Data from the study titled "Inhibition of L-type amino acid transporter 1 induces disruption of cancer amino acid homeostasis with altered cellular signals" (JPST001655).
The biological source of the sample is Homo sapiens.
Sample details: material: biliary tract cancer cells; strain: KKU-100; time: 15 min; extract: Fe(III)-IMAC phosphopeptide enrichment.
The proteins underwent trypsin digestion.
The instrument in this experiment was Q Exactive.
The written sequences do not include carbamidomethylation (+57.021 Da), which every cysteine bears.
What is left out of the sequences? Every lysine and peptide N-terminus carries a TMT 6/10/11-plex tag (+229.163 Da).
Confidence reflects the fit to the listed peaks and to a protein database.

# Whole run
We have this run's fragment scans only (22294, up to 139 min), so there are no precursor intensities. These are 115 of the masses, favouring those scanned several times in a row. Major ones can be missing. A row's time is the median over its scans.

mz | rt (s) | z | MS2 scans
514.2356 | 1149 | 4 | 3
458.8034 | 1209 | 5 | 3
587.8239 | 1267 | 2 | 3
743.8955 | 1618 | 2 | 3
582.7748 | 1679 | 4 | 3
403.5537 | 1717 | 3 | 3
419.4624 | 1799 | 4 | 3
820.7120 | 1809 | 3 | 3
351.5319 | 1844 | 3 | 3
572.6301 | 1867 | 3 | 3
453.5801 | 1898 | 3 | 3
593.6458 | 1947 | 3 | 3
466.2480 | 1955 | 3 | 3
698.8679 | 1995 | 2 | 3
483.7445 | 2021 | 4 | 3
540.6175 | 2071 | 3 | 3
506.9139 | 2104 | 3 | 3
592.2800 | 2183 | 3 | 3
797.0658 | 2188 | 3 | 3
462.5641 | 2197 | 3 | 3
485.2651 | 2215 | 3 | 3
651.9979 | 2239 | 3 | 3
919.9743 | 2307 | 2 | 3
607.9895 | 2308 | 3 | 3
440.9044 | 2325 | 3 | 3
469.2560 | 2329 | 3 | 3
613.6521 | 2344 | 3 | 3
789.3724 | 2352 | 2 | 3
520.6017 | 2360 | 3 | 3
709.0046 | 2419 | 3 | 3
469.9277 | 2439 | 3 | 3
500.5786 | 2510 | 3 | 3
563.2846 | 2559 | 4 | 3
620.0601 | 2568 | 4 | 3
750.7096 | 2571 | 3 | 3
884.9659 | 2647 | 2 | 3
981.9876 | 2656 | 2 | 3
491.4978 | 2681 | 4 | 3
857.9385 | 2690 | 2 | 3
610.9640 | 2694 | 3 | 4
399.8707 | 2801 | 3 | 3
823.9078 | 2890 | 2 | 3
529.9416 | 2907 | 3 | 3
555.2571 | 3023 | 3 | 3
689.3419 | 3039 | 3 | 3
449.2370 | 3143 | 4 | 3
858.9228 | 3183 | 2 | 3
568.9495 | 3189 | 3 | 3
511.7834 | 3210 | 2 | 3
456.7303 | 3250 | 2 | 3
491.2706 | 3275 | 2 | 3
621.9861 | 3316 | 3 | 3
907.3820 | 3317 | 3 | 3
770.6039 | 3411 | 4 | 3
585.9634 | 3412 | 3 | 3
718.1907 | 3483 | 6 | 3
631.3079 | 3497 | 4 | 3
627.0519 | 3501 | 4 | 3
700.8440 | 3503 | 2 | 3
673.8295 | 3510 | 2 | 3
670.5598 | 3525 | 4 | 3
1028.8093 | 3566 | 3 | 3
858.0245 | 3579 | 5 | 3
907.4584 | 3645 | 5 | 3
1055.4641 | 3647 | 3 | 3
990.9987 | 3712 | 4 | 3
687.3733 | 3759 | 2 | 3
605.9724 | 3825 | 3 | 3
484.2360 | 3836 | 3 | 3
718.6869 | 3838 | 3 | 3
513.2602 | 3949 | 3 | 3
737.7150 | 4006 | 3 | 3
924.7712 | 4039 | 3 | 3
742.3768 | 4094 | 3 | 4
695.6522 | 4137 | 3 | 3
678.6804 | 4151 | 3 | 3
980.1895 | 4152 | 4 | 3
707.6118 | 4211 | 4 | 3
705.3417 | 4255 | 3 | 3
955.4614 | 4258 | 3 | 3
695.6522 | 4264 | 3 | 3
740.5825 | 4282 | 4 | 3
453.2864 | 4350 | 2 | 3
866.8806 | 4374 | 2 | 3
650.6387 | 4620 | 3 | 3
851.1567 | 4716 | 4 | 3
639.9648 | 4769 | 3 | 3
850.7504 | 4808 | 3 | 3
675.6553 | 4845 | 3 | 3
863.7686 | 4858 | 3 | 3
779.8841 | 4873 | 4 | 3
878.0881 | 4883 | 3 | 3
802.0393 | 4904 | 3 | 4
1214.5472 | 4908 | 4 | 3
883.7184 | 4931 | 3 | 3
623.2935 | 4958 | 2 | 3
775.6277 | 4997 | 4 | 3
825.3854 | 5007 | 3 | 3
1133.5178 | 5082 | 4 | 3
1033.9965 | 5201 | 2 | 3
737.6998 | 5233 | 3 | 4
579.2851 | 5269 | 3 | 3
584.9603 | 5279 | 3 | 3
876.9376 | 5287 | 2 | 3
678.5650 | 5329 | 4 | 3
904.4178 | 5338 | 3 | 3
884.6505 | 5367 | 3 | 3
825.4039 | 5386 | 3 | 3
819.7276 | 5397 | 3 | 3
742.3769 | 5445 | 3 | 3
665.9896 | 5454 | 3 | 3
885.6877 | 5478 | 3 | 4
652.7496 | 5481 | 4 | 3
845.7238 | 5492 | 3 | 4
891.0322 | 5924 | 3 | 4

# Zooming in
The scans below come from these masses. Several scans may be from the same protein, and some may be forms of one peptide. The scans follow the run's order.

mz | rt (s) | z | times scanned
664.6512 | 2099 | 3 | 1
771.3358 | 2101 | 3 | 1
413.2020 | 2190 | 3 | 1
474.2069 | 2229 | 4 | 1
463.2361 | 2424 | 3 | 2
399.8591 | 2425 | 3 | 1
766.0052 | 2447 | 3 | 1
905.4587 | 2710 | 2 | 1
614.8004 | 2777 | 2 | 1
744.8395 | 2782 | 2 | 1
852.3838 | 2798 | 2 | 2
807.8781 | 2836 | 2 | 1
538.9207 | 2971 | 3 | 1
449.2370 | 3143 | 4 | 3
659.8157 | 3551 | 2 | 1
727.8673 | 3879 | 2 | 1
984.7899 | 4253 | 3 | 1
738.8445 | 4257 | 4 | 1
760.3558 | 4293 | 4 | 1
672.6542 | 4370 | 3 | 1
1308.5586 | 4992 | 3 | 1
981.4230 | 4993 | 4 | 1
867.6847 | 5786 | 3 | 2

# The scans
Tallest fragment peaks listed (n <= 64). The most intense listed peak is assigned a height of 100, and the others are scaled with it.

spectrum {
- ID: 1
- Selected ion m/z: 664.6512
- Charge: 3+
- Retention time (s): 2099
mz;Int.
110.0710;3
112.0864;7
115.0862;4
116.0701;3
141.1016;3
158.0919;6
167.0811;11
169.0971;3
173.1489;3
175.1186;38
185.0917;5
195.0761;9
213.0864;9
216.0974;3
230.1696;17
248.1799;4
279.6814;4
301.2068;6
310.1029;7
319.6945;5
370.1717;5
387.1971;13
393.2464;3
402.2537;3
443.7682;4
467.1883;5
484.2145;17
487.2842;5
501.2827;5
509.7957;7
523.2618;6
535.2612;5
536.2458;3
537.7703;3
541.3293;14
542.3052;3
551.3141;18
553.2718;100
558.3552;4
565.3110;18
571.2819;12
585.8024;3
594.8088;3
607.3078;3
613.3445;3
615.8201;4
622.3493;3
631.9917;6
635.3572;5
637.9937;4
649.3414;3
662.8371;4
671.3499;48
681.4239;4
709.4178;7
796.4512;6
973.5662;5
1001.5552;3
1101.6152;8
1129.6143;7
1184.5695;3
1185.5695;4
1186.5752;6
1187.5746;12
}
Assignments: 175.1186 (y1) | 387.1971 (y3) | 301.2068 (b1) | 402.2537 (b2) | 558.3552 (b3) | 279.6814 (b3²⁺) | 1001.5552 (b8) | 501.2827 (b8²⁺) | 1129.6143 (b9) | 565.3110 (b9²⁺) | 671.3499 (b11²⁺) | 158.0919 (y1-NH3) | 370.1717 (y3-NH3) | 553.2718 (y5-H3PO4) | 541.3293 (b3-NH3) | 319.6945 (b4-NH3²⁺) | 709.4178 (b5-NH3) | 796.4512 (b6-NH3) | 662.8371 (b11-NH3²⁺) | 973.5662 (a8) | 1101.6152 (a9) | 631.9917 (prec-H3PO4³⁺) | 141.1016 (internal PA-CO) | 169.0971 (internal PA) | 185.0917 (internal PD-CO) | 213.0864 (internal PD) | 216.0974 (internal SQ) | 112.0864 (imm. R-NH3) | 230.1696 (cleaved tag)
Proposed sequence: ATRPASTSQPDPS[+79.9663]PDR
Assignment confidence: 99%
Other contenders: none
Protein: B-cell lymphoma 3 protein (BCL3, P20749)

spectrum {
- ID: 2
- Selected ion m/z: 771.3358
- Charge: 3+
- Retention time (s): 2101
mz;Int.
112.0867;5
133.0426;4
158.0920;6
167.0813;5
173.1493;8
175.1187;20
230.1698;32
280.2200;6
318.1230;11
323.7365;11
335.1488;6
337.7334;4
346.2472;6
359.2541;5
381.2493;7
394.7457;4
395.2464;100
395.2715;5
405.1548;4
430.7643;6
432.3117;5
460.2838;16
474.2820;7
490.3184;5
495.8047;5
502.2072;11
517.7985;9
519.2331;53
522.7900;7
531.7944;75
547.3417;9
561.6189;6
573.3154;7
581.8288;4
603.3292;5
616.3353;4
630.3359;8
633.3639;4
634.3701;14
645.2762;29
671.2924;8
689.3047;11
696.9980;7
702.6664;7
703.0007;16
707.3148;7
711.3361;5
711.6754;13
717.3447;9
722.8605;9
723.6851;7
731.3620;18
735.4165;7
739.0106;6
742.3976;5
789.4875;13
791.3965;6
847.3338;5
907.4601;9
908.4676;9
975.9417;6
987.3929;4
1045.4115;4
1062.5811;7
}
Assignments: 175.1187 (y1) | 335.1488 (y2) | 519.2331 (y4) | 707.3148 (y6) | 337.7334 (b2²⁺) | 789.4875 (b3) | 395.2464 (b3²⁺) | 430.7643 (b4²⁺) | 474.2820 (b5²⁺) | 1062.5811 (b6) | 531.7944 (b6²⁺) | 158.0920 (y1-NH3) | 318.1230 (y2-NH3) | 405.1548 (y3-NH3) | 502.2072 (y4-NH3) | 689.3047 (y6-H2O) | 522.7900 (b6-H2O²⁺) | 112.0867 (imm. R-NH3) | 133.0426 (imm. C(cam)) | 230.1698 (cleaved tag)
Proposed sequence: KSDASDM[+15.9949]NS[+79.9663]DTSPSCR
Assignment confidence: 50%
Other contenders: KSDASDM[+15.9949]NSDTS[+79.9663]PSCR [45%]; KSDASDM[+15.9949]NSDT[+79.9663]SPSCR [5%]
The doubt is over which residue is modified.
Protein: Proline and serine-rich protein 2 (PROSER2, Q86WR7)

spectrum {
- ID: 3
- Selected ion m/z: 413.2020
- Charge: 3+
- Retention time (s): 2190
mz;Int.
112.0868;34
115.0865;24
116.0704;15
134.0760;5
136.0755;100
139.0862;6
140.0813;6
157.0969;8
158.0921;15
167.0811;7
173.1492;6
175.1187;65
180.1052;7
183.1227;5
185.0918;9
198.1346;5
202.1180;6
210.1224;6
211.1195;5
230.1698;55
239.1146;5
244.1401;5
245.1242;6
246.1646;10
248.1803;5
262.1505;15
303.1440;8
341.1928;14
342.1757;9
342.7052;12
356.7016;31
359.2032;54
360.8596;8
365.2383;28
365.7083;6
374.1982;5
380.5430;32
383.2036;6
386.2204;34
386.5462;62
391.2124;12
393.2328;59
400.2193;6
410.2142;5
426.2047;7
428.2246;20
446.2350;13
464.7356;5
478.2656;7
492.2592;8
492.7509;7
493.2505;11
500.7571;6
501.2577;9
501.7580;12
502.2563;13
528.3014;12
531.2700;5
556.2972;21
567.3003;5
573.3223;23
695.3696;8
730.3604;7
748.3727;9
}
Assignments: 175.1187 (y1) | 262.1505 (y2) | 359.2032 (y3) | 180.1052 (y3²⁺) | 393.2328 (b1) | 556.2972 (b2) | 356.7016 (b3²⁺) | 158.0921 (y1-NH3) | 244.1401 (y2-H2O) | 245.1242 (y2-NH3) | 341.1928 (y3-H2O) | 342.1757 (y3-NH3) | 428.2246 (y4-H3PO4) | 374.1982 (y6-H3PO4²⁺) | 695.3696 (b3-NH3) | 391.2124 (b4-H3PO4²⁺) | 365.2383 (a1) | 528.3014 (a2) | 380.5430 (prec-H3PO4³⁺) | 157.0969 (internal PS-CO) | 167.0811 (internal PS-H2O) | 185.0918 (internal PS) | 112.0868 (imm. R-NH3) | 136.0755 (imm. Y) | 230.1698 (cleaved tag)
Proposed sequence: YYRS[+79.9663]PSR
Assignment confidence: 99%
Other contenders: none
Protein: Arginine/serine-rich protein 1 (RSRP1, Q9BUV0)

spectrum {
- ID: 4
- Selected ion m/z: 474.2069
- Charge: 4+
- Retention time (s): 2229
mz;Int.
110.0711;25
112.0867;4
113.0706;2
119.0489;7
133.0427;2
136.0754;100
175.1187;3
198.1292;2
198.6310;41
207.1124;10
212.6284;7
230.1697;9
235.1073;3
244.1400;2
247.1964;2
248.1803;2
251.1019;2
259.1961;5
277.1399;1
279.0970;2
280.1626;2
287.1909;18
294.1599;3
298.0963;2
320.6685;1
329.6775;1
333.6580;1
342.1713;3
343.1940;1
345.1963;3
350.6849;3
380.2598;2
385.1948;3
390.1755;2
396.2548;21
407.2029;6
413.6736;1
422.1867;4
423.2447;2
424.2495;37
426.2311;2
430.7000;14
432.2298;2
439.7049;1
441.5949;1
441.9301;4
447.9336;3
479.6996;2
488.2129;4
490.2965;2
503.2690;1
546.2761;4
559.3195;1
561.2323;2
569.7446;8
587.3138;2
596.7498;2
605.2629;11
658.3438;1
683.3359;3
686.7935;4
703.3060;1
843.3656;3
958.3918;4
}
Assignments: 175.1187 (y1) | 287.1909 (b1) | 424.2495 (b2) | 212.6284 (b2²⁺) | 587.3138 (b3) | 294.1599 (b3²⁺) | 658.3438 (b4) | 329.6775 (b4²⁺) | 244.1400 (y2-H3PO4) | 407.2029 (y3-H3PO4) | 350.6849 (y5-H3PO4²⁺) | 430.7000 (y6-H3PO4²⁺) | 488.2129 (y7-H3PO4²⁺) | 569.7446 (y8-H3PO4²⁺) | 605.2629 (y9-H3PO4²⁺) | 259.1961 (a1) | 396.2548 (a2) | 559.3195 (a3) | 207.1124 (internal YA-CO) | 235.1073 (internal YA) | 251.1019 (internal YD-CO) | 279.0970 (internal YD) | 298.0963 (internal CH) | 110.0711 (imm. H) | 112.0867 (imm. R-NH3) | 133.0427 (imm. C(cam)) | 136.0754 (imm. Y) | 230.1697 (cleaved tag)
Proposed sequence: GHYAYDCHRYS[+79.9663]R
Assignment confidence: 99%
Other contenders: none
Protein: Serine/arginine-rich splicing factor 7 (SRSF7, Q16629)

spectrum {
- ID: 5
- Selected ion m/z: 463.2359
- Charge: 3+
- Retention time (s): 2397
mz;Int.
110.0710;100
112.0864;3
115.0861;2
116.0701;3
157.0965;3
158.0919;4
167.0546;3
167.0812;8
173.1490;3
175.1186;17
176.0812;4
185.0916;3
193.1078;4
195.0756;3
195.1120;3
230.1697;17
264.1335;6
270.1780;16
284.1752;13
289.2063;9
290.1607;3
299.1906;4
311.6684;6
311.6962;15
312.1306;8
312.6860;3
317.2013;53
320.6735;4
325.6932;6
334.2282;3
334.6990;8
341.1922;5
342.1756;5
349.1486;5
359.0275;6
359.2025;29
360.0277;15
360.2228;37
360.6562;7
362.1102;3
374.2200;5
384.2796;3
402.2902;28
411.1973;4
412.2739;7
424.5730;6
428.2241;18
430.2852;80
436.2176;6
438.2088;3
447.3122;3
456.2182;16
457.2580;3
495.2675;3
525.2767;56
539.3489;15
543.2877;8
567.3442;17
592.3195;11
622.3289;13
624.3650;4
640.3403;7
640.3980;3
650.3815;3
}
Assignments: 175.1186 (y1) | 359.2025 (y3) | 312.1306 (y5²⁺) | 360.6562 (y6²⁺) | 317.2013 (b1) | 430.2852 (b2) | 567.3442 (b3) | 284.1752 (b3²⁺) | 334.6990 (b4²⁺) | 158.0919 (y1-NH3) | 341.1922 (y3-H2O) | 342.1756 (y3-NH3) | 428.2241 (y4-H3PO4) | 525.2767 (y5-H3PO4) | 622.3289 (y6-H3PO4) | 311.6684 (y6-H3PO4²⁺) | 412.2739 (b2-H2O) | 650.3815 (b4-H2O) | 325.6932 (b4-H2O²⁺) | 374.2200 (b5-H2O²⁺) | 289.2063 (a1) | 402.2902 (a2) | 539.3489 (a3) | 157.0965 (internal PS-CO) | 167.0812 (internal PS-H2O) | 185.0916 (internal PS) | 195.1120 (internal PP) | 362.1102 (internal PPS[+79.9663]) | 110.0710 (imm. H) | 112.0864 (imm. R-NH3) | 230.1697 (cleaved tag)
Proposed sequence: SLHTPPS[+79.9663]PSR
Assignment confidence: 70%
Other contenders: SLHT[+79.9663]PPSPSR [25%]
The doubt is over which residue is modified.
Protein: CCR4-NOT transcription complex subunit 2 (CNOT2, Q9NZN8)

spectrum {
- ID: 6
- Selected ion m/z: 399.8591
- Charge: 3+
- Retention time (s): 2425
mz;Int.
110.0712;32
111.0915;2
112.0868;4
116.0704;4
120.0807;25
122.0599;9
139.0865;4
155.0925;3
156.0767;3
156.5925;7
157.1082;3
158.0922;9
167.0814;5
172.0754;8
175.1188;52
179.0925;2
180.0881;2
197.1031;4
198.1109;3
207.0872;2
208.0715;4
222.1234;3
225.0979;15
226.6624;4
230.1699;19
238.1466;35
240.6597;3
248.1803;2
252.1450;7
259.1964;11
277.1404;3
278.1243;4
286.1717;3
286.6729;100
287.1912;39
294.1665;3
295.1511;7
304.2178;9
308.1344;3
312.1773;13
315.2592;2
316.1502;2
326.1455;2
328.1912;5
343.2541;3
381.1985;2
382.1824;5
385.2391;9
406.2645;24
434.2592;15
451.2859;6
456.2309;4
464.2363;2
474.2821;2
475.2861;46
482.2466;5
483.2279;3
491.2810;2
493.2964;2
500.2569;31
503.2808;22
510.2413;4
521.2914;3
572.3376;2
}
Assignments: 175.1188 (y1) | 312.1773 (y2) | 156.5925 (y2²⁺) | 500.2569 (y4) | 287.1912 (b1) | 434.2592 (b2) | 157.1082 (y1-H2O) | 158.0922 (y1-NH3) | 294.1665 (y2-H2O) | 295.1511 (y2-NH3) | 381.1985 (y3-H2O) | 382.1824 (y3-NH3) | 482.2466 (y4-H2O) | 483.2279 (y4-NH3) | 503.2808 (b3-H3PO4) | 259.1964 (a1) | 406.2645 (a2) | 197.1031 (internal SH-CO) | 207.0872 (internal SH-H2O) | 225.0979 (internal SH) | 308.1344 (internal TSH-H2O) | 326.1455 (internal TSH) | 110.0712 (imm. H) | 112.0868 (imm. R-NH3) | 120.0807 (imm. F) | 230.1699 (cleaved tag)
Proposed sequence: GFS[+79.9663]PTSHR
Assignment confidence: 95%
Other contenders: none
Protein: General transcription factor 3C polypeptide 2 (GTF3C2, Q8WUA4)

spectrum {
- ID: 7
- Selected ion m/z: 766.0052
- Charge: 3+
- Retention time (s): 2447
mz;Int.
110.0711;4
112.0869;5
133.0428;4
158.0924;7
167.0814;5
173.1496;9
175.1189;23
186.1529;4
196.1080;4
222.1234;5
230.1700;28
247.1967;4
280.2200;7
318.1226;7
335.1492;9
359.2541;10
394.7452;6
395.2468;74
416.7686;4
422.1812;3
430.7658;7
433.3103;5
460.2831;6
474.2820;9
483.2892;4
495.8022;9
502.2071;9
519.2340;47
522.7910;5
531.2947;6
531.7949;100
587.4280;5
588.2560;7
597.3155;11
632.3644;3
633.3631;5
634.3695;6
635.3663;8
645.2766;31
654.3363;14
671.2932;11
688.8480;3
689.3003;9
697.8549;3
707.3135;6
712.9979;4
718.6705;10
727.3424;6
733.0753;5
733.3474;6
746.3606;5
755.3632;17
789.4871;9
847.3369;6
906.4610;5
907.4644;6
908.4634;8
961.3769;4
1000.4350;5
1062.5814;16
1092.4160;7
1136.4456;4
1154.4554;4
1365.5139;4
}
Assignments: 175.1189 (y1) | 335.1492 (y2) | 422.1812 (y3) | 519.2340 (y4) | 587.4280 (b1) | 789.4871 (b3) | 395.2468 (b3²⁺) | 430.7658 (b4²⁺) | 474.2820 (b5²⁺) | 1062.5814 (b6) | 531.7949 (b6²⁺) | 597.3155 (b7²⁺) | 654.3363 (b8²⁺) | 697.8549 (b9²⁺) | 755.3632 (b10²⁺) | 158.0924 (y1-NH3) | 318.1226 (y2-NH3) | 502.2071 (y4-NH3) | 588.2560 (y5-H3PO4) | 689.3003 (y6-H3PO4) | 1136.4456 (y10-H3PO4) | 522.7910 (b6-H2O²⁺) | 688.8480 (b9-H2O²⁺) | 746.3606 (b10-H2O²⁺) | 733.3474 (prec-H3PO4³⁺) | 112.0869 (imm. R-NH3) | 133.0428 (imm. C(cam)) | 230.1700 (cleaved tag)
Proposed sequence: KSDASDMNSDTS[+79.9663]PSCR
Assignment confidence: 80%
Other contenders: KSDASDMNS[+79.9663]DTSPSCR [15%]
The doubt is over which residue is modified.
Protein: Proline and serine-rich protein 2 (PROSER2, Q86WR7)

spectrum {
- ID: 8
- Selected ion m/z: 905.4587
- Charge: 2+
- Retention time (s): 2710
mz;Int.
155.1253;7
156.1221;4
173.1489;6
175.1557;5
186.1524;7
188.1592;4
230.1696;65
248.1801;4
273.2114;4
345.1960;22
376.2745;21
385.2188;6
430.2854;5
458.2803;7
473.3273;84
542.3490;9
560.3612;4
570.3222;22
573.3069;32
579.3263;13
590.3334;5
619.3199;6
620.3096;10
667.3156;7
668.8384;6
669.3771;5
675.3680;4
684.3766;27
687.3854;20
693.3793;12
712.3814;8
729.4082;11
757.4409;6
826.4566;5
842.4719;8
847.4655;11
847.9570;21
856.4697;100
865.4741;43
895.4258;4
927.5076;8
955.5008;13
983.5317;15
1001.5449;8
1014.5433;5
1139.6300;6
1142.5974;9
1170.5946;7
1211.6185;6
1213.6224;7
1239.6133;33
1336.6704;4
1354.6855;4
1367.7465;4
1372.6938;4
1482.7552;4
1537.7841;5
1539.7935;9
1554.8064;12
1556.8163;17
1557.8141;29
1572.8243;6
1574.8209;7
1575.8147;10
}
Assignments: 376.2745 (y1) | 473.3273 (y2) | 345.1960 (b1) | 458.2803 (b2) | 573.3069 (b3) | 729.4082 (b4) | 826.4566 (b5) | 955.5008 (b6) | 1170.5946 (b8) | 542.3490 (y3-H3PO4) | 757.4409 (y5-H3PO4) | 983.5317 (y7-H3PO4) | 1139.6300 (y8-H3PO4) | 570.3222 (y8-H3PO4²⁺) | 1367.7465 (y10-H3PO4) | 684.3766 (y10-H3PO4²⁺) | 712.3814 (b4-NH3) | 1239.6133 (b9-H3PO4) | 620.3096 (b9-H3PO4²⁺) | 1336.6704 (b10-H3PO4) | 668.8384 (b10-H3PO4²⁺) | 430.2854 (a2) | 927.5076 (a6) | 1142.5974 (a8) | 856.4697 (prec-H3PO4²⁺) | 385.2188 (internal LDR) | 230.1696 (cleaved tag)
Proposed sequence: DLDRPESQS[+79.9663]PK
Assignment confidence: 90%
Other contenders: DLDRPES[+79.9663]QSPK [10%]
The doubt is over which residue is modified.
Protein: General transcription factor 3C polypeptide 2 (GTF3C2, Q8WUA4)

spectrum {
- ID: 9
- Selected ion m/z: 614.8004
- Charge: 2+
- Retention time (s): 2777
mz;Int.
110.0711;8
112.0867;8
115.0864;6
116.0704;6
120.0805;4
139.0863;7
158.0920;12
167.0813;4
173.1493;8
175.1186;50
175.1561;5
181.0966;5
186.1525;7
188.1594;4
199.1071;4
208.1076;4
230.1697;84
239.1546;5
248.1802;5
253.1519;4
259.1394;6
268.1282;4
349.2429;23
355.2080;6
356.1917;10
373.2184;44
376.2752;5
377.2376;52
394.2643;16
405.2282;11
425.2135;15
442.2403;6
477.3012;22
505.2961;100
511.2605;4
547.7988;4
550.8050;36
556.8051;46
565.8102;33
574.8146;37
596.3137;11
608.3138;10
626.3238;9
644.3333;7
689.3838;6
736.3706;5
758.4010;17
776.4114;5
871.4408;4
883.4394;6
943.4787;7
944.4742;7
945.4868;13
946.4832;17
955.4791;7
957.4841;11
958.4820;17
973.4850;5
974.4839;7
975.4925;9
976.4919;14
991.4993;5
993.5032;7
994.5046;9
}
Assignments: 175.1186 (y1) | 373.2184 (y3) | 377.2376 (b1) | 505.2961 (b2) | 689.3838 (b4) | 158.0920 (y1-NH3) | 259.1394 (y2-NH3) | 355.2080 (y3-H2O) | 356.1917 (y3-NH3) | 442.2403 (y4-H3PO4) | 626.3238 (y6-H3PO4) | 758.4010 (b5-H3PO4) | 349.2429 (a1) | 477.3012 (a2) | 565.8102 (prec-H3PO4²⁺) | 181.0966 (internal PT-H2O) | 199.1071 (internal PT) | 112.0867 (imm. R-NH3) | 120.0805 (imm. F) | 230.1697 (cleaved tag)
Proposed sequence: FQPSS[+79.9663]PTR
Assignment confidence: 98%
Other contenders: none
Protein: General transcription factor 3C polypeptide 2 (GTF3C2, Q8WUA4)

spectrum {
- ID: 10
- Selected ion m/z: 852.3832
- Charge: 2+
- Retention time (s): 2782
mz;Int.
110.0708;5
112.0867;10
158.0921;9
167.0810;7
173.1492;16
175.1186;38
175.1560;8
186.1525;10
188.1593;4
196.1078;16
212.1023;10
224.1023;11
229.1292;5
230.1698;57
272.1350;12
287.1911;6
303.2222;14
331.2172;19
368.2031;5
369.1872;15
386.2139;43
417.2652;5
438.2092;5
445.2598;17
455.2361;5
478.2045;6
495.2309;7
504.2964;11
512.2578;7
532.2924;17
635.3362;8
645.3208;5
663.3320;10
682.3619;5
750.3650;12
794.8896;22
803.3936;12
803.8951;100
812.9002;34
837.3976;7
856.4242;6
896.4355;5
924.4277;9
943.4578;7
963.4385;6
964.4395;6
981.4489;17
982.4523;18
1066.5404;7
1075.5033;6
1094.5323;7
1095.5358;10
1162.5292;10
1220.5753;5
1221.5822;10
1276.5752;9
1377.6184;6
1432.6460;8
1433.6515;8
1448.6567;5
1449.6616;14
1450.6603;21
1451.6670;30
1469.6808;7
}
Assignments: 175.1186 (y1) | 386.2139 (y3) | 331.2172 (b1) | 445.2598 (b2) | 532.2924 (b3) | 663.3320 (b4) | 750.3650 (b5) | 837.3976 (b6) | 924.4277 (b7) | 981.4489 (b8) | 1094.5323 (b9) | 158.0921 (y1-NH3) | 272.1350 (y2-NH3) | 368.2031 (y3-H2O) | 369.1872 (y3-NH3) | 455.2361 (y4-H3PO4) | 512.2578 (y5-H3PO4) | 682.3619 (y7-H3PO4) | 856.4242 (y9-H3PO4) | 943.4578 (y10-H3PO4) | 645.3208 (b4-H2O) | 963.4385 (b8-H2O) | 1220.5753 (b11-H3PO4) | 303.2222 (a1) | 417.2652 (a2) | 504.2964 (a3) | 635.3362 (a4) | 896.4355 (a7) | 1066.5404 (a9) | 803.3936 (prec-H3PO4²⁺) | 112.0867 (imm. R-NH3) | 230.1698 (cleaved tag) | 964.4395 (b8-H2O iso1) | 982.4523 (b8 iso1)
Proposed sequence: TNSMSSSGLGS[+79.9663]PNR
Assignment confidence: 99%
Other contenders: none
Protein: CCR4-NOT transcription complex subunit 2 (CNOT2, Q9NZN8)

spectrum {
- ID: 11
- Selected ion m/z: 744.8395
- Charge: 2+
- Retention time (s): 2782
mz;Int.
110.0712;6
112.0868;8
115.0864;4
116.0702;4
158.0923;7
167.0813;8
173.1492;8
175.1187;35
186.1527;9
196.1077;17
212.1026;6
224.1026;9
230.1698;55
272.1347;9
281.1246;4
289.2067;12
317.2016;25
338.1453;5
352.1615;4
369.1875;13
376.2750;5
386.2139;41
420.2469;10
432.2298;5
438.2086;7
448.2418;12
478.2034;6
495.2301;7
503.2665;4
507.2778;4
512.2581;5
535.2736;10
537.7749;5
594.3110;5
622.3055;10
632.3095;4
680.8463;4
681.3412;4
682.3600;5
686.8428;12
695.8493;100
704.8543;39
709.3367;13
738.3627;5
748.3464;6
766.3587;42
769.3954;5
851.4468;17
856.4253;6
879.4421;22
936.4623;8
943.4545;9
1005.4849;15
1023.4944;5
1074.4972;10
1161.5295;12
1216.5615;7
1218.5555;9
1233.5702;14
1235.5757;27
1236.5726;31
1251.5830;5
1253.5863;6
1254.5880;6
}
Against scan 10, this peptide measures about 215.09 Da lighter. Recurring here: that scan's y1 and y3. Shifted by that mass: that scan's b3 to 317.2016 (b1 here), b4 to 448.2418 (b2 here), b5 to 535.2736 (b3 here), b6 to 622.3055 (b4 here), b7 to 709.3367 (b5 here).
Assignments: 175.1187 (y1) | 386.2139 (y3) | 317.2016 (b1) | 448.2418 (b2) | 535.2736 (b3) | 622.3055 (b4) | 709.3367 (b5) | 766.3587 (b6) | 879.4421 (b7) | 936.4623 (b8) | 158.0923 (y1-NH3) | 272.1347 (y2-NH3) | 369.1875 (y3-NH3) | 512.2581 (y5-H3PO4) | 682.3600 (y7-H3PO4) | 769.3954 (y8-H3PO4) | 856.4253 (y9-H3PO4) | 943.4545 (y10-H3PO4) | 1074.4972 (y11-H3PO4) | 748.3464 (b6-H2O) | 1005.4849 (b9-H3PO4) | 289.2067 (a1) | 420.2469 (a2) | 507.2778 (a3) | 594.3110 (a4) | 681.3412 (a5) | 738.3627 (a6) | 851.4468 (a7) | 695.8493 (prec-H3PO4²⁺) | 212.1026 (internal PN) | 112.0868 (imm. R-NH3) | 230.1698 (cleaved tag)
Proposed sequence: SMSSSGLGS[+79.9663]PNR
Assignment confidence: 99%
Other contenders: none
Protein: CCR4-NOT transcription complex subunit 2 (CNOT2, Q9NZN8)

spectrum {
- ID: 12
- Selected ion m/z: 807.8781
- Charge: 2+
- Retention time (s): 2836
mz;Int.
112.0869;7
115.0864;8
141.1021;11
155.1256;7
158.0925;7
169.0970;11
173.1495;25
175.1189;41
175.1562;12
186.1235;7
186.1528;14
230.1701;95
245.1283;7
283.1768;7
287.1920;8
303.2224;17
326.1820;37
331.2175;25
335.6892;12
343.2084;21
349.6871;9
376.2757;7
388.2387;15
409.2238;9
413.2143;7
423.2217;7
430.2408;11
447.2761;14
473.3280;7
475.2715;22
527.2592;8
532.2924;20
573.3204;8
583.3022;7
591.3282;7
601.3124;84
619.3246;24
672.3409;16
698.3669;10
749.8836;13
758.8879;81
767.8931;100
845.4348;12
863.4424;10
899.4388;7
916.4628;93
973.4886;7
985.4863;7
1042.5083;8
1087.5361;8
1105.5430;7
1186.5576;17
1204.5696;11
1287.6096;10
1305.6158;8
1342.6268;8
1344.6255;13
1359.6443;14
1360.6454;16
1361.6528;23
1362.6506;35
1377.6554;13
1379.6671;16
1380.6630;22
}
Assignments: 175.1189 (y1) | 343.2084 (y3) | 430.2408 (y4) | 672.3409 (y7) | 916.4628 (y9) | 331.2175 (b1) | 388.2387 (b2) | 475.2715 (b3) | 532.2924 (b4) | 158.0925 (y1-NH3) | 326.1820 (y3-NH3) | 413.2143 (y4-NH3) | 527.2592 (y5-NH3) | 899.4388 (y9-NH3) | 985.4863 (y10-H3PO4) | 1042.5083 (y11-H3PO4) | 1186.5576 (y13-H3PO4) | 698.3669 (b6-H3PO4) | 845.4348 (b7-H3PO4) | 973.4886 (b9-H3PO4) | 1087.5361 (b10-H3PO4) | 303.2224 (a1) | 447.2761 (a3) | 758.8879 (prec-H3PO4²⁺) | 141.1021 (internal PA-CO) | 169.0970 (internal PA) | 245.1283 (internal PF) | 112.0869 (imm. R-NH3) | 230.1701 (cleaved tag)
Proposed sequence: TGSGS[+79.9663]PFAGNSPAR
Assignment confidence: 99%
Other contenders: none
Protein: Zinc finger CCCH domain-containing protein 4 (ZC3H4, Q9UPT8)

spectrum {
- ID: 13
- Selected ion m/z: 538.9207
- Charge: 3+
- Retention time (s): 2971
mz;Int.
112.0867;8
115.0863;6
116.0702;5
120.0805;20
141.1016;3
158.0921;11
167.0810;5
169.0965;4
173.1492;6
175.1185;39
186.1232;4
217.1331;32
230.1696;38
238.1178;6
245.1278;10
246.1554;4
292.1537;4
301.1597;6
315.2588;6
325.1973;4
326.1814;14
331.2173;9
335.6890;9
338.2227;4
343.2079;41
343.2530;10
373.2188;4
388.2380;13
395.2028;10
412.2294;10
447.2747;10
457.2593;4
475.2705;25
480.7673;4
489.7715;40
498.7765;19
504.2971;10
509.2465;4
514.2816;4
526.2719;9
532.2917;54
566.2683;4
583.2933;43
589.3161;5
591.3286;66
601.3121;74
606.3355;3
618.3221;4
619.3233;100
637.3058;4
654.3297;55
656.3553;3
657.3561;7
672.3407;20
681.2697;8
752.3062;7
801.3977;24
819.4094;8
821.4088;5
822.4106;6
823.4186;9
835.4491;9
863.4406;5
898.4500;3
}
Same neutral mass as scan 12, at another charge, but 2 min later. A modification may sit on another residue here, which would move the fragments between the two sites. Recurring here: that scan's b1, b2, b3, b4, y1 and y3.
Assignments: 175.1185 (y1) | 246.1554 (y2) | 343.2079 (y3) | 681.2697 (y6) | 752.3062 (y7) | 331.2173 (b1) | 388.2380 (b2) | 475.2705 (b3) | 532.2917 (b4) | 619.3233 (b5) | 863.4406 (b7) | 158.0921 (y1-NH3) | 325.1973 (y3-H2O) | 326.1814 (y3-NH3) | 412.2294 (y4-H3PO4) | 526.2719 (y5-H3PO4) | 583.2933 (y6-H3PO4) | 292.1537 (y6-H3PO4²⁺) | 654.3297 (y7-H3PO4) | 801.3977 (y8-H3PO4) | 898.4500 (y9-H3PO4) | 457.2593 (b3-H2O) | 514.2816 (b4-H2O) | 601.3121 (b5-H2O) | 447.2747 (a3) | 504.2971 (a4) | 591.3286 (a5) | 835.4491 (a7) | 141.1016 (internal PA-CO) | 169.0965 (internal PA) | 217.1331 (internal PF-CO) | 245.1278 (internal PF) | 112.0867 (imm. R-NH3) | 120.0805 (imm. F) | 230.1696 (cleaved tag)
Proposed sequence: TGSGSPFAGNS[+79.9663]PAR
Assignment confidence: 99%
Other contenders: none
Protein: Zinc finger CCCH domain-containing protein 4 (ZC3H4, Q9UPT8)

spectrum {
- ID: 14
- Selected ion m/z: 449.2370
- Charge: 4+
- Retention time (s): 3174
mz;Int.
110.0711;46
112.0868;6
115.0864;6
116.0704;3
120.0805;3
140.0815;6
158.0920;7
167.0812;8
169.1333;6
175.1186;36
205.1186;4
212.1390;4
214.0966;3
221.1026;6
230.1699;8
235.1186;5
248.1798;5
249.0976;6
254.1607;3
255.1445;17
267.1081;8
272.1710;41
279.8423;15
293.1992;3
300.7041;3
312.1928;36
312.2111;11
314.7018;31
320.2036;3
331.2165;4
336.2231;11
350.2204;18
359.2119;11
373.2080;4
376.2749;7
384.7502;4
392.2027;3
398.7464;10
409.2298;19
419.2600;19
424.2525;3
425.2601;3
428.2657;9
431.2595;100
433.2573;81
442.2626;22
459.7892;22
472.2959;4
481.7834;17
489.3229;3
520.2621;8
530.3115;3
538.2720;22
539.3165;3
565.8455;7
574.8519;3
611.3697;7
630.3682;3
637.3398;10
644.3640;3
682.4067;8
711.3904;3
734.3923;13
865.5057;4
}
Assignments: 175.1186 (y1) | 272.1710 (y2) | 409.2298 (y3) | 205.1186 (y3²⁺) | 538.2720 (y4) | 637.3398 (y5) | 734.3923 (y6) | 359.2119 (b1) | 472.2959 (b2) | 314.7018 (b3²⁺) | 350.2204 (b4²⁺) | 398.7464 (b5²⁺) | 158.0920 (y1-NH3) | 254.1607 (y2-H2O) | 255.1445 (y2-NH3) | 392.2027 (y3-NH3) | 520.2621 (y4-H2O) | 611.3697 (b3-NH3) | 682.4067 (b4-NH3) | 865.5057 (b6-H3PO4) | 433.2573 (b6-H3PO4²⁺) | 481.7834 (b7-H3PO4²⁺) | 530.3115 (b8-H3PO4²⁺) | 644.3640 (b10-H3PO4²⁺) | 331.2165 (a1) | 235.1186 (internal HP) | 249.0976 (internal EH-H2O) | 267.1081 (internal EH) | 110.0711 (imm. H) | 112.0868 (imm. R-NH3) | 230.1699 (cleaved tag)
Proposed sequence: ELRAPS[+79.9663]PPVEHPR
Assignment confidence: 99%
Other contenders: none
Protein: Proline and serine-rich protein 2 (PROSER2, Q86WR7)

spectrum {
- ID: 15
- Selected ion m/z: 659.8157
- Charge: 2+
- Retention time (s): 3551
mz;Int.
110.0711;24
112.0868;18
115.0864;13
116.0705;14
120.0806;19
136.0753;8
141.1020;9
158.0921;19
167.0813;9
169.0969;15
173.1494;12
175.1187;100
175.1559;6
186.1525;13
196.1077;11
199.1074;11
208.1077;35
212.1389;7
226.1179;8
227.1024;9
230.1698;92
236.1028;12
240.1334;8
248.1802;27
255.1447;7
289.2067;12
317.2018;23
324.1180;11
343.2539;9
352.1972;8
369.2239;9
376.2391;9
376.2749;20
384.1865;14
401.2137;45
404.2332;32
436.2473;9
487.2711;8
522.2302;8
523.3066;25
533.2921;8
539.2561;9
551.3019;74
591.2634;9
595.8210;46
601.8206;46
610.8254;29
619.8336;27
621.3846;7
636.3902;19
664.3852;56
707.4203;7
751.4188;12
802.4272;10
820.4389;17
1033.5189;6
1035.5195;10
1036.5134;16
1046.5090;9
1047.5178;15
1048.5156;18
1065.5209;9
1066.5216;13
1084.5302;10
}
Assignments: 175.1187 (y1) | 401.2137 (y3) | 317.2018 (b1) | 404.2332 (b2) | 551.3019 (b3) | 664.3852 (b4) | 751.4188 (b5) | 158.0921 (y1-NH3) | 384.1865 (y3-NH3) | 533.2921 (b3-H2O) | 820.4389 (b6-H3PO4) | 289.2067 (a1) | 376.2391 (a2) | 523.3066 (a3) | 636.3902 (a4) | 610.8254 (prec-H3PO4²⁺) | 199.1074 (internal PE-CO) | 227.1024 (internal PE) | 112.0868 (imm. R-NH3) | 120.0806 (imm. F) | 230.1698 (cleaved tag)
Proposed sequence: SSFLSS[+79.9663]PER
Assignment confidence: 99%
Other contenders: none
Protein: C2 domain-containing protein 3 (C2CD3, Q4AC94)

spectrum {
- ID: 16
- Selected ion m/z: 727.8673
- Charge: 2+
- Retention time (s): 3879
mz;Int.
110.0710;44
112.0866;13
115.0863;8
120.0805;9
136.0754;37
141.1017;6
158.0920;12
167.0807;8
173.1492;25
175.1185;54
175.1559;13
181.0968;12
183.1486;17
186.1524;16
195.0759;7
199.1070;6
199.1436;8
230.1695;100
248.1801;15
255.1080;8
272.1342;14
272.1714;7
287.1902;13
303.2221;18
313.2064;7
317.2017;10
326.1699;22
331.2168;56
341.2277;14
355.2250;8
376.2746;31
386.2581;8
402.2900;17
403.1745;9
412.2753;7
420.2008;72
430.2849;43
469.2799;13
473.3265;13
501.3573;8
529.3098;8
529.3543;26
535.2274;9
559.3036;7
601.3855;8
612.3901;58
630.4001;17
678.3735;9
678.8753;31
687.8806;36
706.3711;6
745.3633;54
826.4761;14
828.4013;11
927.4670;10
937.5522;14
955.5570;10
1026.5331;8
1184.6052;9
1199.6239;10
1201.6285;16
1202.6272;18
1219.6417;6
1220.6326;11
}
Assignments: 175.1185 (y1) | 420.2008 (y3) | 535.2274 (y4) | 745.3633 (y6) | 331.2168 (b1) | 430.2849 (b2) | 529.3543 (b3) | 158.0920 (y1-NH3) | 272.1342 (y2-NH3) | 403.1745 (y3-NH3) | 828.4013 (y7-H3PO4) | 927.4670 (y8-H3PO4) | 1026.5331 (y9-H3PO4) | 412.2753 (b2-H2O) | 612.3901 (b4-H3PO4) | 937.5522 (b7-H3PO4) | 303.2221 (a1) | 402.2900 (a2) | 501.3573 (a3) | 678.8753 (prec-H3PO4²⁺) | 199.1436 (internal VV) | 326.1699 (internal PLD) | 112.0866 (imm. R-NH3) | 230.1695 (cleaved tag)
Proposed sequence: TVVT[+79.9663]PLDMNR
Assignment confidence: 99%
Other contenders: none
Protein: DNA topoisomerase 2-binding protein 1 (TOPBP1, Q92547)

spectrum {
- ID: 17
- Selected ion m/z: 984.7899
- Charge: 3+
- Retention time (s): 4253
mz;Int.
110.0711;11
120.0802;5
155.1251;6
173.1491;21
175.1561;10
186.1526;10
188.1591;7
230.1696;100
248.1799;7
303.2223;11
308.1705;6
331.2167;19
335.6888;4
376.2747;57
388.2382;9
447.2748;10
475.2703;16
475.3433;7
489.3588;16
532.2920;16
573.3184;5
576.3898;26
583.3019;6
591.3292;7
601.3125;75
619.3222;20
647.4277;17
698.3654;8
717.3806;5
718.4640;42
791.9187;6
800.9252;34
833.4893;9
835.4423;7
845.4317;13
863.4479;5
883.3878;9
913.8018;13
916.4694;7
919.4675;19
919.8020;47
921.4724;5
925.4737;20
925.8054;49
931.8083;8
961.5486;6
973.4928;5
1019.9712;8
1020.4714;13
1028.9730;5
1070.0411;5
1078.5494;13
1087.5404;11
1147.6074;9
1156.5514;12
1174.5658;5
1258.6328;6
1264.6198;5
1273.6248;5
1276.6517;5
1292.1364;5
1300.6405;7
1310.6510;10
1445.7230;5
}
Compared with scan 12, the neutral mass is about 1337.61 Da heavier. Recurring here: scan 12's b1, b2, b3 and b4.
Assignments: 376.2747 (y1) | 489.3588 (y2) | 576.3898 (y3) | 647.4277 (y4) | 718.4640 (y5) | 833.4893 (y6) | 961.5486 (y7) | 1147.6074 (y9) | 1276.6517 (y10) | 800.9252 (y13²⁺) | 331.2167 (b1) | 388.2382 (b2) | 475.2703 (b3) | 532.2920 (b4) | 1258.6328 (y10-H2O) | 791.9187 (y13-H2O²⁺) | 835.4423 (y14-H3PO4²⁺) | 1078.5494 (y19-H3PO4²⁺) | 601.3125 (b5-H3PO4) | 698.3654 (b6-H3PO4) | 845.4317 (b7-H3PO4) | 916.4694 (b8-H3PO4) | 973.4928 (b9-H3PO4) | 1087.5404 (b10-H3PO4) | 303.2223 (a1) | 447.2748 (a3) | 120.0802 (imm. F) | 230.1696 (cleaved tag)
Proposed sequence: TGSGS[+79.9663]PFAGNS[+79.9663]PAREGEQDAASLK
Assignment confidence: 99%
Other contenders: none
Protein: Zinc finger CCCH domain-containing protein 4 (ZC3H4, Q9UPT8)

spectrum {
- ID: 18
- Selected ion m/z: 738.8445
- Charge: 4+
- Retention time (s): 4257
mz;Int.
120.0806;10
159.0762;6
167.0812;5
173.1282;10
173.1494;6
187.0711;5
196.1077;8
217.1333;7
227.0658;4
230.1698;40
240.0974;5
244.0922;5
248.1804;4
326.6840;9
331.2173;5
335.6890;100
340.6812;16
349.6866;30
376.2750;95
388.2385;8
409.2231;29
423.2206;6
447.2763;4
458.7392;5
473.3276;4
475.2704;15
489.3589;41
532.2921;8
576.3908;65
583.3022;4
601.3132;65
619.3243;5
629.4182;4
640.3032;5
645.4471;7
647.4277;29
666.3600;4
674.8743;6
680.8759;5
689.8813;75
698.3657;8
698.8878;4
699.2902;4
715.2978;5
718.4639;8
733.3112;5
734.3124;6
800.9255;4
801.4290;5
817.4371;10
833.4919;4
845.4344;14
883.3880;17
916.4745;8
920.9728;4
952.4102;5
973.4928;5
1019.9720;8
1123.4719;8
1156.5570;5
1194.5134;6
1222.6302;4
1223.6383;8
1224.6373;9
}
Same neutral mass as scan 17, at another charge and at about the same time. The peaks in common include scan 17's b4, y1, y2, y3, y4, y5, y6 and y13²⁺.
Assignments: 376.2750 (y1) | 489.3589 (y2) | 576.3908 (y3) | 647.4277 (y4) | 718.4639 (y5) | 833.4919 (y6) | 800.9255 (y13²⁺) | 331.2173 (b1) | 388.2385 (b2) | 475.2704 (b3) | 532.2921 (b4) | 699.2902 (b5) | 629.4182 (y4-H2O) | 920.9728 (y16-H3PO4²⁺) | 601.3132 (b5-H3PO4) | 698.3657 (b6-H3PO4) | 845.4344 (b7-H3PO4) | 916.4745 (b8-H3PO4) | 973.4928 (b9-H3PO4) | 447.2763 (a3) | 159.0762 (internal AS) | 187.0711 (internal EG) | 244.0922 (internal QD) | 640.3032 (internal PAREGE) | 120.0806 (imm. F) | 230.1698 (cleaved tag) | 801.4290 (y13²⁺ iso1)
Proposed sequence: TGSGS[+79.9663]PFAGNS[+79.9663]PAREGEQDAASLK
Assignment confidence: 99%
Other contenders: none
Protein: Zinc finger CCCH domain-containing protein 4 (ZC3H4, Q9UPT8)

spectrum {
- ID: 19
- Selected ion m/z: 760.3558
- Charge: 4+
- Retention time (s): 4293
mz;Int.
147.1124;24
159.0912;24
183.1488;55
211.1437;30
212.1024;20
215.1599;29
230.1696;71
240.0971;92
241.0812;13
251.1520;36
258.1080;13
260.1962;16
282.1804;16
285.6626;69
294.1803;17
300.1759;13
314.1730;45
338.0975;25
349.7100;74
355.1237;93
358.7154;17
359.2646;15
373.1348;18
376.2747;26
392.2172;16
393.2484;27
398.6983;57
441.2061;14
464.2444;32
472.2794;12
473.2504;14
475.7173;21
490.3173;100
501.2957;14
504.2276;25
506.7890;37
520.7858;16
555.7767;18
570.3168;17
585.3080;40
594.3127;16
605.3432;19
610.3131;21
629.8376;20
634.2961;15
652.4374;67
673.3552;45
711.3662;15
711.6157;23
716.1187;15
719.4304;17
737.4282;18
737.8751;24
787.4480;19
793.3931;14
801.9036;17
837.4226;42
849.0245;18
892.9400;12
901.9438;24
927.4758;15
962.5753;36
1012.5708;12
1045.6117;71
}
Assignments: 376.2747 (y1) | 490.3173 (y3) | 605.3432 (y4) | 501.2957 (b2) | 251.1520 (b2²⁺) | 441.2061 (b6²⁺) | 634.2961 (b10²⁺) | 787.4480 (y6-H3PO4) | 472.2794 (y7-H3PO4²⁺) | 629.8376 (y9-H3PO4²⁺) | 673.3552 (y10-H3PO4²⁺) | 737.8751 (y11-H3PO4²⁺) | 801.9036 (y12-H3PO4²⁺) | 837.4226 (y13-H3PO4²⁺) | 901.9438 (y14-H3PO4²⁺) | 570.3168 (b3-H3PO4) | 285.6626 (b3-H3PO4²⁺) | 314.1730 (b4-H3PO4²⁺) | 392.2172 (b6-H3PO4²⁺) | 475.7173 (b7-H2O²⁺) | 927.4758 (b8-H3PO4) | 464.2444 (b8-H3PO4²⁺) | 504.2276 (b8-H2O²⁺) | 520.7858 (b9-H3PO4²⁺) | 585.3080 (b10-H3PO4²⁺) | 159.0912 (imm. W) | 230.1696 (cleaved tag)
Proposed sequence: RDS[+79.9663]GVGSGLEAQESWERLS[+79.9663]DGGK
Assignment confidence: 95%
Other contenders: none
Protein: Sterol regulatory element-binding protein cleavage-activating protein (SCAP, Q12770)

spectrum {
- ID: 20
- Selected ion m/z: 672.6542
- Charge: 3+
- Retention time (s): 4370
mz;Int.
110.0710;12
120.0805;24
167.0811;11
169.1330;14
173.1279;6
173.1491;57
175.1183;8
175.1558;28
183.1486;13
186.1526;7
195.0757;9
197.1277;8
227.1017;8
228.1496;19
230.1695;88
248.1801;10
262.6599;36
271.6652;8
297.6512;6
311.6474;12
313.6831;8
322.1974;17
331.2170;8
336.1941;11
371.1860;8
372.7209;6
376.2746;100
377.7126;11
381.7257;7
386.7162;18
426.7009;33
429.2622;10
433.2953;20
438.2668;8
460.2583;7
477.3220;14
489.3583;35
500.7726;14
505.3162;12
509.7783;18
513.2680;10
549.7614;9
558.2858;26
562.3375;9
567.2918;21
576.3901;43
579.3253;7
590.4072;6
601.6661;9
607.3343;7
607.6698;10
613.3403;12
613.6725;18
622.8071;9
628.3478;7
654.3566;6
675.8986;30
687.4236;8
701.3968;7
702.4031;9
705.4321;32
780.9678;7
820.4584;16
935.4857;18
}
Assignments: 376.2746 (y1) | 489.3583 (y2) | 576.3901 (y3) | 705.4321 (y4) | 820.4584 (y5) | 935.4857 (y6) | 687.4236 (y4-H2O) | 228.1496 (b2-H3PO4²⁺) | 311.6474 (b3-H3PO4²⁺) | 549.7614 (b7-H3PO4²⁺) | 120.0805 (imm. F) | 230.1695 (cleaved tag)
Proposed sequence: S[+79.9663]RS[+79.9663]FTLDDESLK
Assignment confidence: 70%
Other contenders: S[+79.9663]RSFT[+79.9663]LDDESLK [25%]
The doubt is over which residue is modified.
Protein: Proline and serine-rich protein 2 (PROSER2, Q86WR7)

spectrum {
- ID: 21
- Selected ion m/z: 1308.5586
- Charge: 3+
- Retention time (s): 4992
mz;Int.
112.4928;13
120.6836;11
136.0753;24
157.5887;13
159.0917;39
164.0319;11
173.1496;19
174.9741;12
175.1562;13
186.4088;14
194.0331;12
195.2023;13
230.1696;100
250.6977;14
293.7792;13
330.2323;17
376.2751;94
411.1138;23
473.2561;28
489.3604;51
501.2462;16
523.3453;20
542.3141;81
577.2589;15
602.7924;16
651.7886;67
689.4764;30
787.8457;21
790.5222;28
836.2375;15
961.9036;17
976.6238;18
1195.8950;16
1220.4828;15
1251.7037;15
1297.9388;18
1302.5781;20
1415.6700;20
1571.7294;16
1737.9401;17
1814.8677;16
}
Assignments: 376.2751 (y1) | 489.3604 (y2) | 689.4764 (y4) | 790.5222 (y5) | 976.6238 (y7) | 473.2561 (b2) | 501.2462 (b6²⁺) | 1302.5781 (b9) | 651.7886 (b9²⁺) | 787.8457 (b12²⁺) | 330.2323 (a1) | 136.0753 (imm. Y) | 159.0917 (imm. W) | 230.1696 (cleaved tag)
Proposed sequence: QDRENEEGDTGNWYSS[+79.9663]DEDEGGS[+79.9663]SVTSILK isolated at M+1
Assignment confidence: 20%
Other contenders: QDRENEEGDTGNWYS[+79.9663]SDEDEGGS[+79.9663]SVTSILK isolated at M+1 [20%]; QDRENEEGDTGNWYS[+79.9663]S[+79.9663]DEDEGGSSVTSILK isolated at M+1 [15%]; QDRENEEGDTGNWY[+79.9663]SSDEDEGGS[+79.9663]SVTSILK isolated at M+1 [10%]; other [35%]
The doubt is over which residue is modified.
Protein: Zinc finger CCCH domain-containing protein 4 (ZC3H4, Q9UPT8), if the peptide is right

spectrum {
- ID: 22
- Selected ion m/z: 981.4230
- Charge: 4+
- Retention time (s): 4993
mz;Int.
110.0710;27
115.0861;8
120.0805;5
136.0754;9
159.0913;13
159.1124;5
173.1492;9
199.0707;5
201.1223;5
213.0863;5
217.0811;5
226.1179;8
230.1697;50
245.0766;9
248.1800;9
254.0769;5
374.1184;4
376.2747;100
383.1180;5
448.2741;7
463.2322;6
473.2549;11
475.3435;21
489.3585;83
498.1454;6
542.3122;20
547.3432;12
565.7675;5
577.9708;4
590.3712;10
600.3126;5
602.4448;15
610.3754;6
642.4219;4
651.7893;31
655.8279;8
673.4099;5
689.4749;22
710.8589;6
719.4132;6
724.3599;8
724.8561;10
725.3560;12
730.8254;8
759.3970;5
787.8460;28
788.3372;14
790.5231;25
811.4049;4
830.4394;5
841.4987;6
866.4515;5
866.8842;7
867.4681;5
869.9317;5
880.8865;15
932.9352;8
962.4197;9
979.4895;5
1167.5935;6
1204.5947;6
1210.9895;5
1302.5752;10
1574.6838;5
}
Assignments: 376.2747 (y1) | 489.3585 (y2) | 602.4448 (y3) | 689.4749 (y4) | 790.5231 (y5) | 473.2549 (b2) | 565.7675 (b7²⁺) | 1302.5752 (b9) | 651.7893 (b9²⁺) | 730.8254 (b11²⁺) | 1574.6838 (b12) | 787.8460 (b12²⁺) | 880.8865 (b13²⁺) | 962.4197 (b14²⁺) | 199.0707 (internal DT-H2O) | 201.1223 (internal VT) | 217.0811 (internal DT) | 245.0766 (internal DE) | 374.1184 (internal EDE) | 136.0754 (imm. Y) | 159.0913 (imm. W) | 230.1697 (cleaved tag)
Proposed sequence: QDRENEEGDTGNWYSSDEDEGGS[+79.9663]S[+79.9663]VTSILK
Assignment confidence: 25%
Other contenders: QDRENEEGDTGNWYS[+79.9663]S[+79.9663]DEDEGGSSVTSILK [15%]; QDRENEEGDTGNWYSS[+79.9663]DEDEGGS[+79.9663]SVTSILK [15%]; QDRENEEGDTGNWYSS[+79.9663]DEDEGGSS[+79.9663]VTSILK [10%]; other [35%]
The doubt is over which residue is modified.
Protein: Zinc finger CCCH domain-containing protein 4 (ZC3H4, Q9UPT8), if the peptide is right

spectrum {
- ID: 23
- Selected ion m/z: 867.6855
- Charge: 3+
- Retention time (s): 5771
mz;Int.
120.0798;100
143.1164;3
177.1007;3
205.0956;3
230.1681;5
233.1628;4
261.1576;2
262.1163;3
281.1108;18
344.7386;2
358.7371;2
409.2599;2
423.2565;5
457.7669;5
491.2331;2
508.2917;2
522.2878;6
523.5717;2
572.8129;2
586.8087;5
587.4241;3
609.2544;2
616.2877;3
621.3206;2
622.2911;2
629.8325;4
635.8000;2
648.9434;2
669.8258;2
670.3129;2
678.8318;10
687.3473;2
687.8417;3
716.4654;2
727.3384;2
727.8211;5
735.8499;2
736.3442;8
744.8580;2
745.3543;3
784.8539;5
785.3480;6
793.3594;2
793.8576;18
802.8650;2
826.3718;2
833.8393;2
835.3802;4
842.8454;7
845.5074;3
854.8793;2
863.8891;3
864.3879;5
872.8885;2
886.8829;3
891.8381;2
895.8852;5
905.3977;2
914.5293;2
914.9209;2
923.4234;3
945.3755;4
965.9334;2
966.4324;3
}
Assignments: -
Proposed sequence: no confident match

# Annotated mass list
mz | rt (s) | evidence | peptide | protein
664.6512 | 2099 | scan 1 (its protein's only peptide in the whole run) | ATRPASTSQPDPS[+79.9663]PDR | BCL3 (rests on one peptide)
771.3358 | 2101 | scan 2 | KSDASDM[+15.9949]NS[+79.9663]DTSPSCR (site uncertain) | PROSER2
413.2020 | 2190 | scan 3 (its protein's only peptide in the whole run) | YYRS[+79.9663]PSR | RSRP1 (rests on one peptide)
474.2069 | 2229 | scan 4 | GHYAYDCHRYS[+79.9663]R | SRSF7
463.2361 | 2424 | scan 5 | SLHTPPS[+79.9663]PSR (site uncertain) | CNOT2
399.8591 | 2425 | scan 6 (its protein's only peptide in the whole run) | GFS[+79.9663]PTSHR | GTF3C2 (rests on one peptide)
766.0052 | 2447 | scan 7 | KSDASDMNSDTS[+79.9663]PSCR (site uncertain) | PROSER2
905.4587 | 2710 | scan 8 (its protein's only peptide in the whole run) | DLDRPESQS[+79.9663]PK (site uncertain) | GTF3C2 (rests on one peptide)
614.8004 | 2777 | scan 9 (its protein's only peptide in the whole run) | FQPSS[+79.9663]PTR | GTF3C2 (rests on one peptide)
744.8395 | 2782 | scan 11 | SMSSSGLGS[+79.9663]PNR | CNOT2
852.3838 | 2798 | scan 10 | TNSMSSSGLGS[+79.9663]PNR | CNOT2
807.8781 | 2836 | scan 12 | TGSGS[+79.9663]PFAGNSPAR | ZC3H4
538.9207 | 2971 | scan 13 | TGSGSPFAGNS[+79.9663]PAR | ZC3H4
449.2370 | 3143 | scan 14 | ELRAPS[+79.9663]PPVEHPR | PROSER2
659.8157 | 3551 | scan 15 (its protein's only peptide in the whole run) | SSFLSS[+79.9663]PER | C2CD3 (rests on one peptide)
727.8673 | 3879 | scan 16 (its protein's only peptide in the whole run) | TVVT[+79.9663]PLDMNR | TOPBP1 (rests on one peptide)
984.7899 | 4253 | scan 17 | TGSGS[+79.9663]PFAGNS[+79.9663]PAREGEQDAASLK | ZC3H4
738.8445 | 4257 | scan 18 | TGSGS[+79.9663]PFAGNS[+79.9663]PAREGEQDAASLK | ZC3H4
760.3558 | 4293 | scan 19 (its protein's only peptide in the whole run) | RDS[+79.9663]GVGSGLEAQESWERLS[+79.9663]DGGK | SCAP (rests on one peptide)
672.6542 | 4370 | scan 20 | S[+79.9663]RS[+79.9663]FTLDDESLK (site uncertain) | PROSER2
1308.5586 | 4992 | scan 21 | QDRENEEGDTGNWYSS[+79.9663]DEDEGGS[+79.9663]SVTSILK isolated at M+1 (only a guess) | ZC3H4, if the peptide is right
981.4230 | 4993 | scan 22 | QDRENEEGDTGNWYSSDEDEGGS[+79.9663]S[+79.9663]VTSILK (only a guess) | ZC3H4, if the peptide is right
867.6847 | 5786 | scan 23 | unknown | -

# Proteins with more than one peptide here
- Scans 2, 7, 14 and 20: 3 peptides of Proline and serine-rich protein 2 (PROSER2, Q86WR7). These scans cover residues 7-22, 41-52 and 174-186 of its 435 residues.
- Scans 5, 10 and 11: 3 peptides of CCR4-NOT transcription complex subunit 2 (CNOT2, Q9NZN8). These scans cover residues 120-129 and 155-168 of its 540 residues.
- Scans 6, 8 and 9: 3 peptides of General transcription factor 3C polypeptide 2 (GTF3C2, Q8WUA4). These scans cover residues 159-169, 889-896 and 899-906 of its 911 residues.
- Scans 12, 13, 17 and 18: 2 peptides of Zinc finger CCCH domain-containing protein 4 (ZC3H4, Q9UPT8). These scans cover residues 1265-1288 of its 1303 residues. Scans 21 and 22 may belong here too.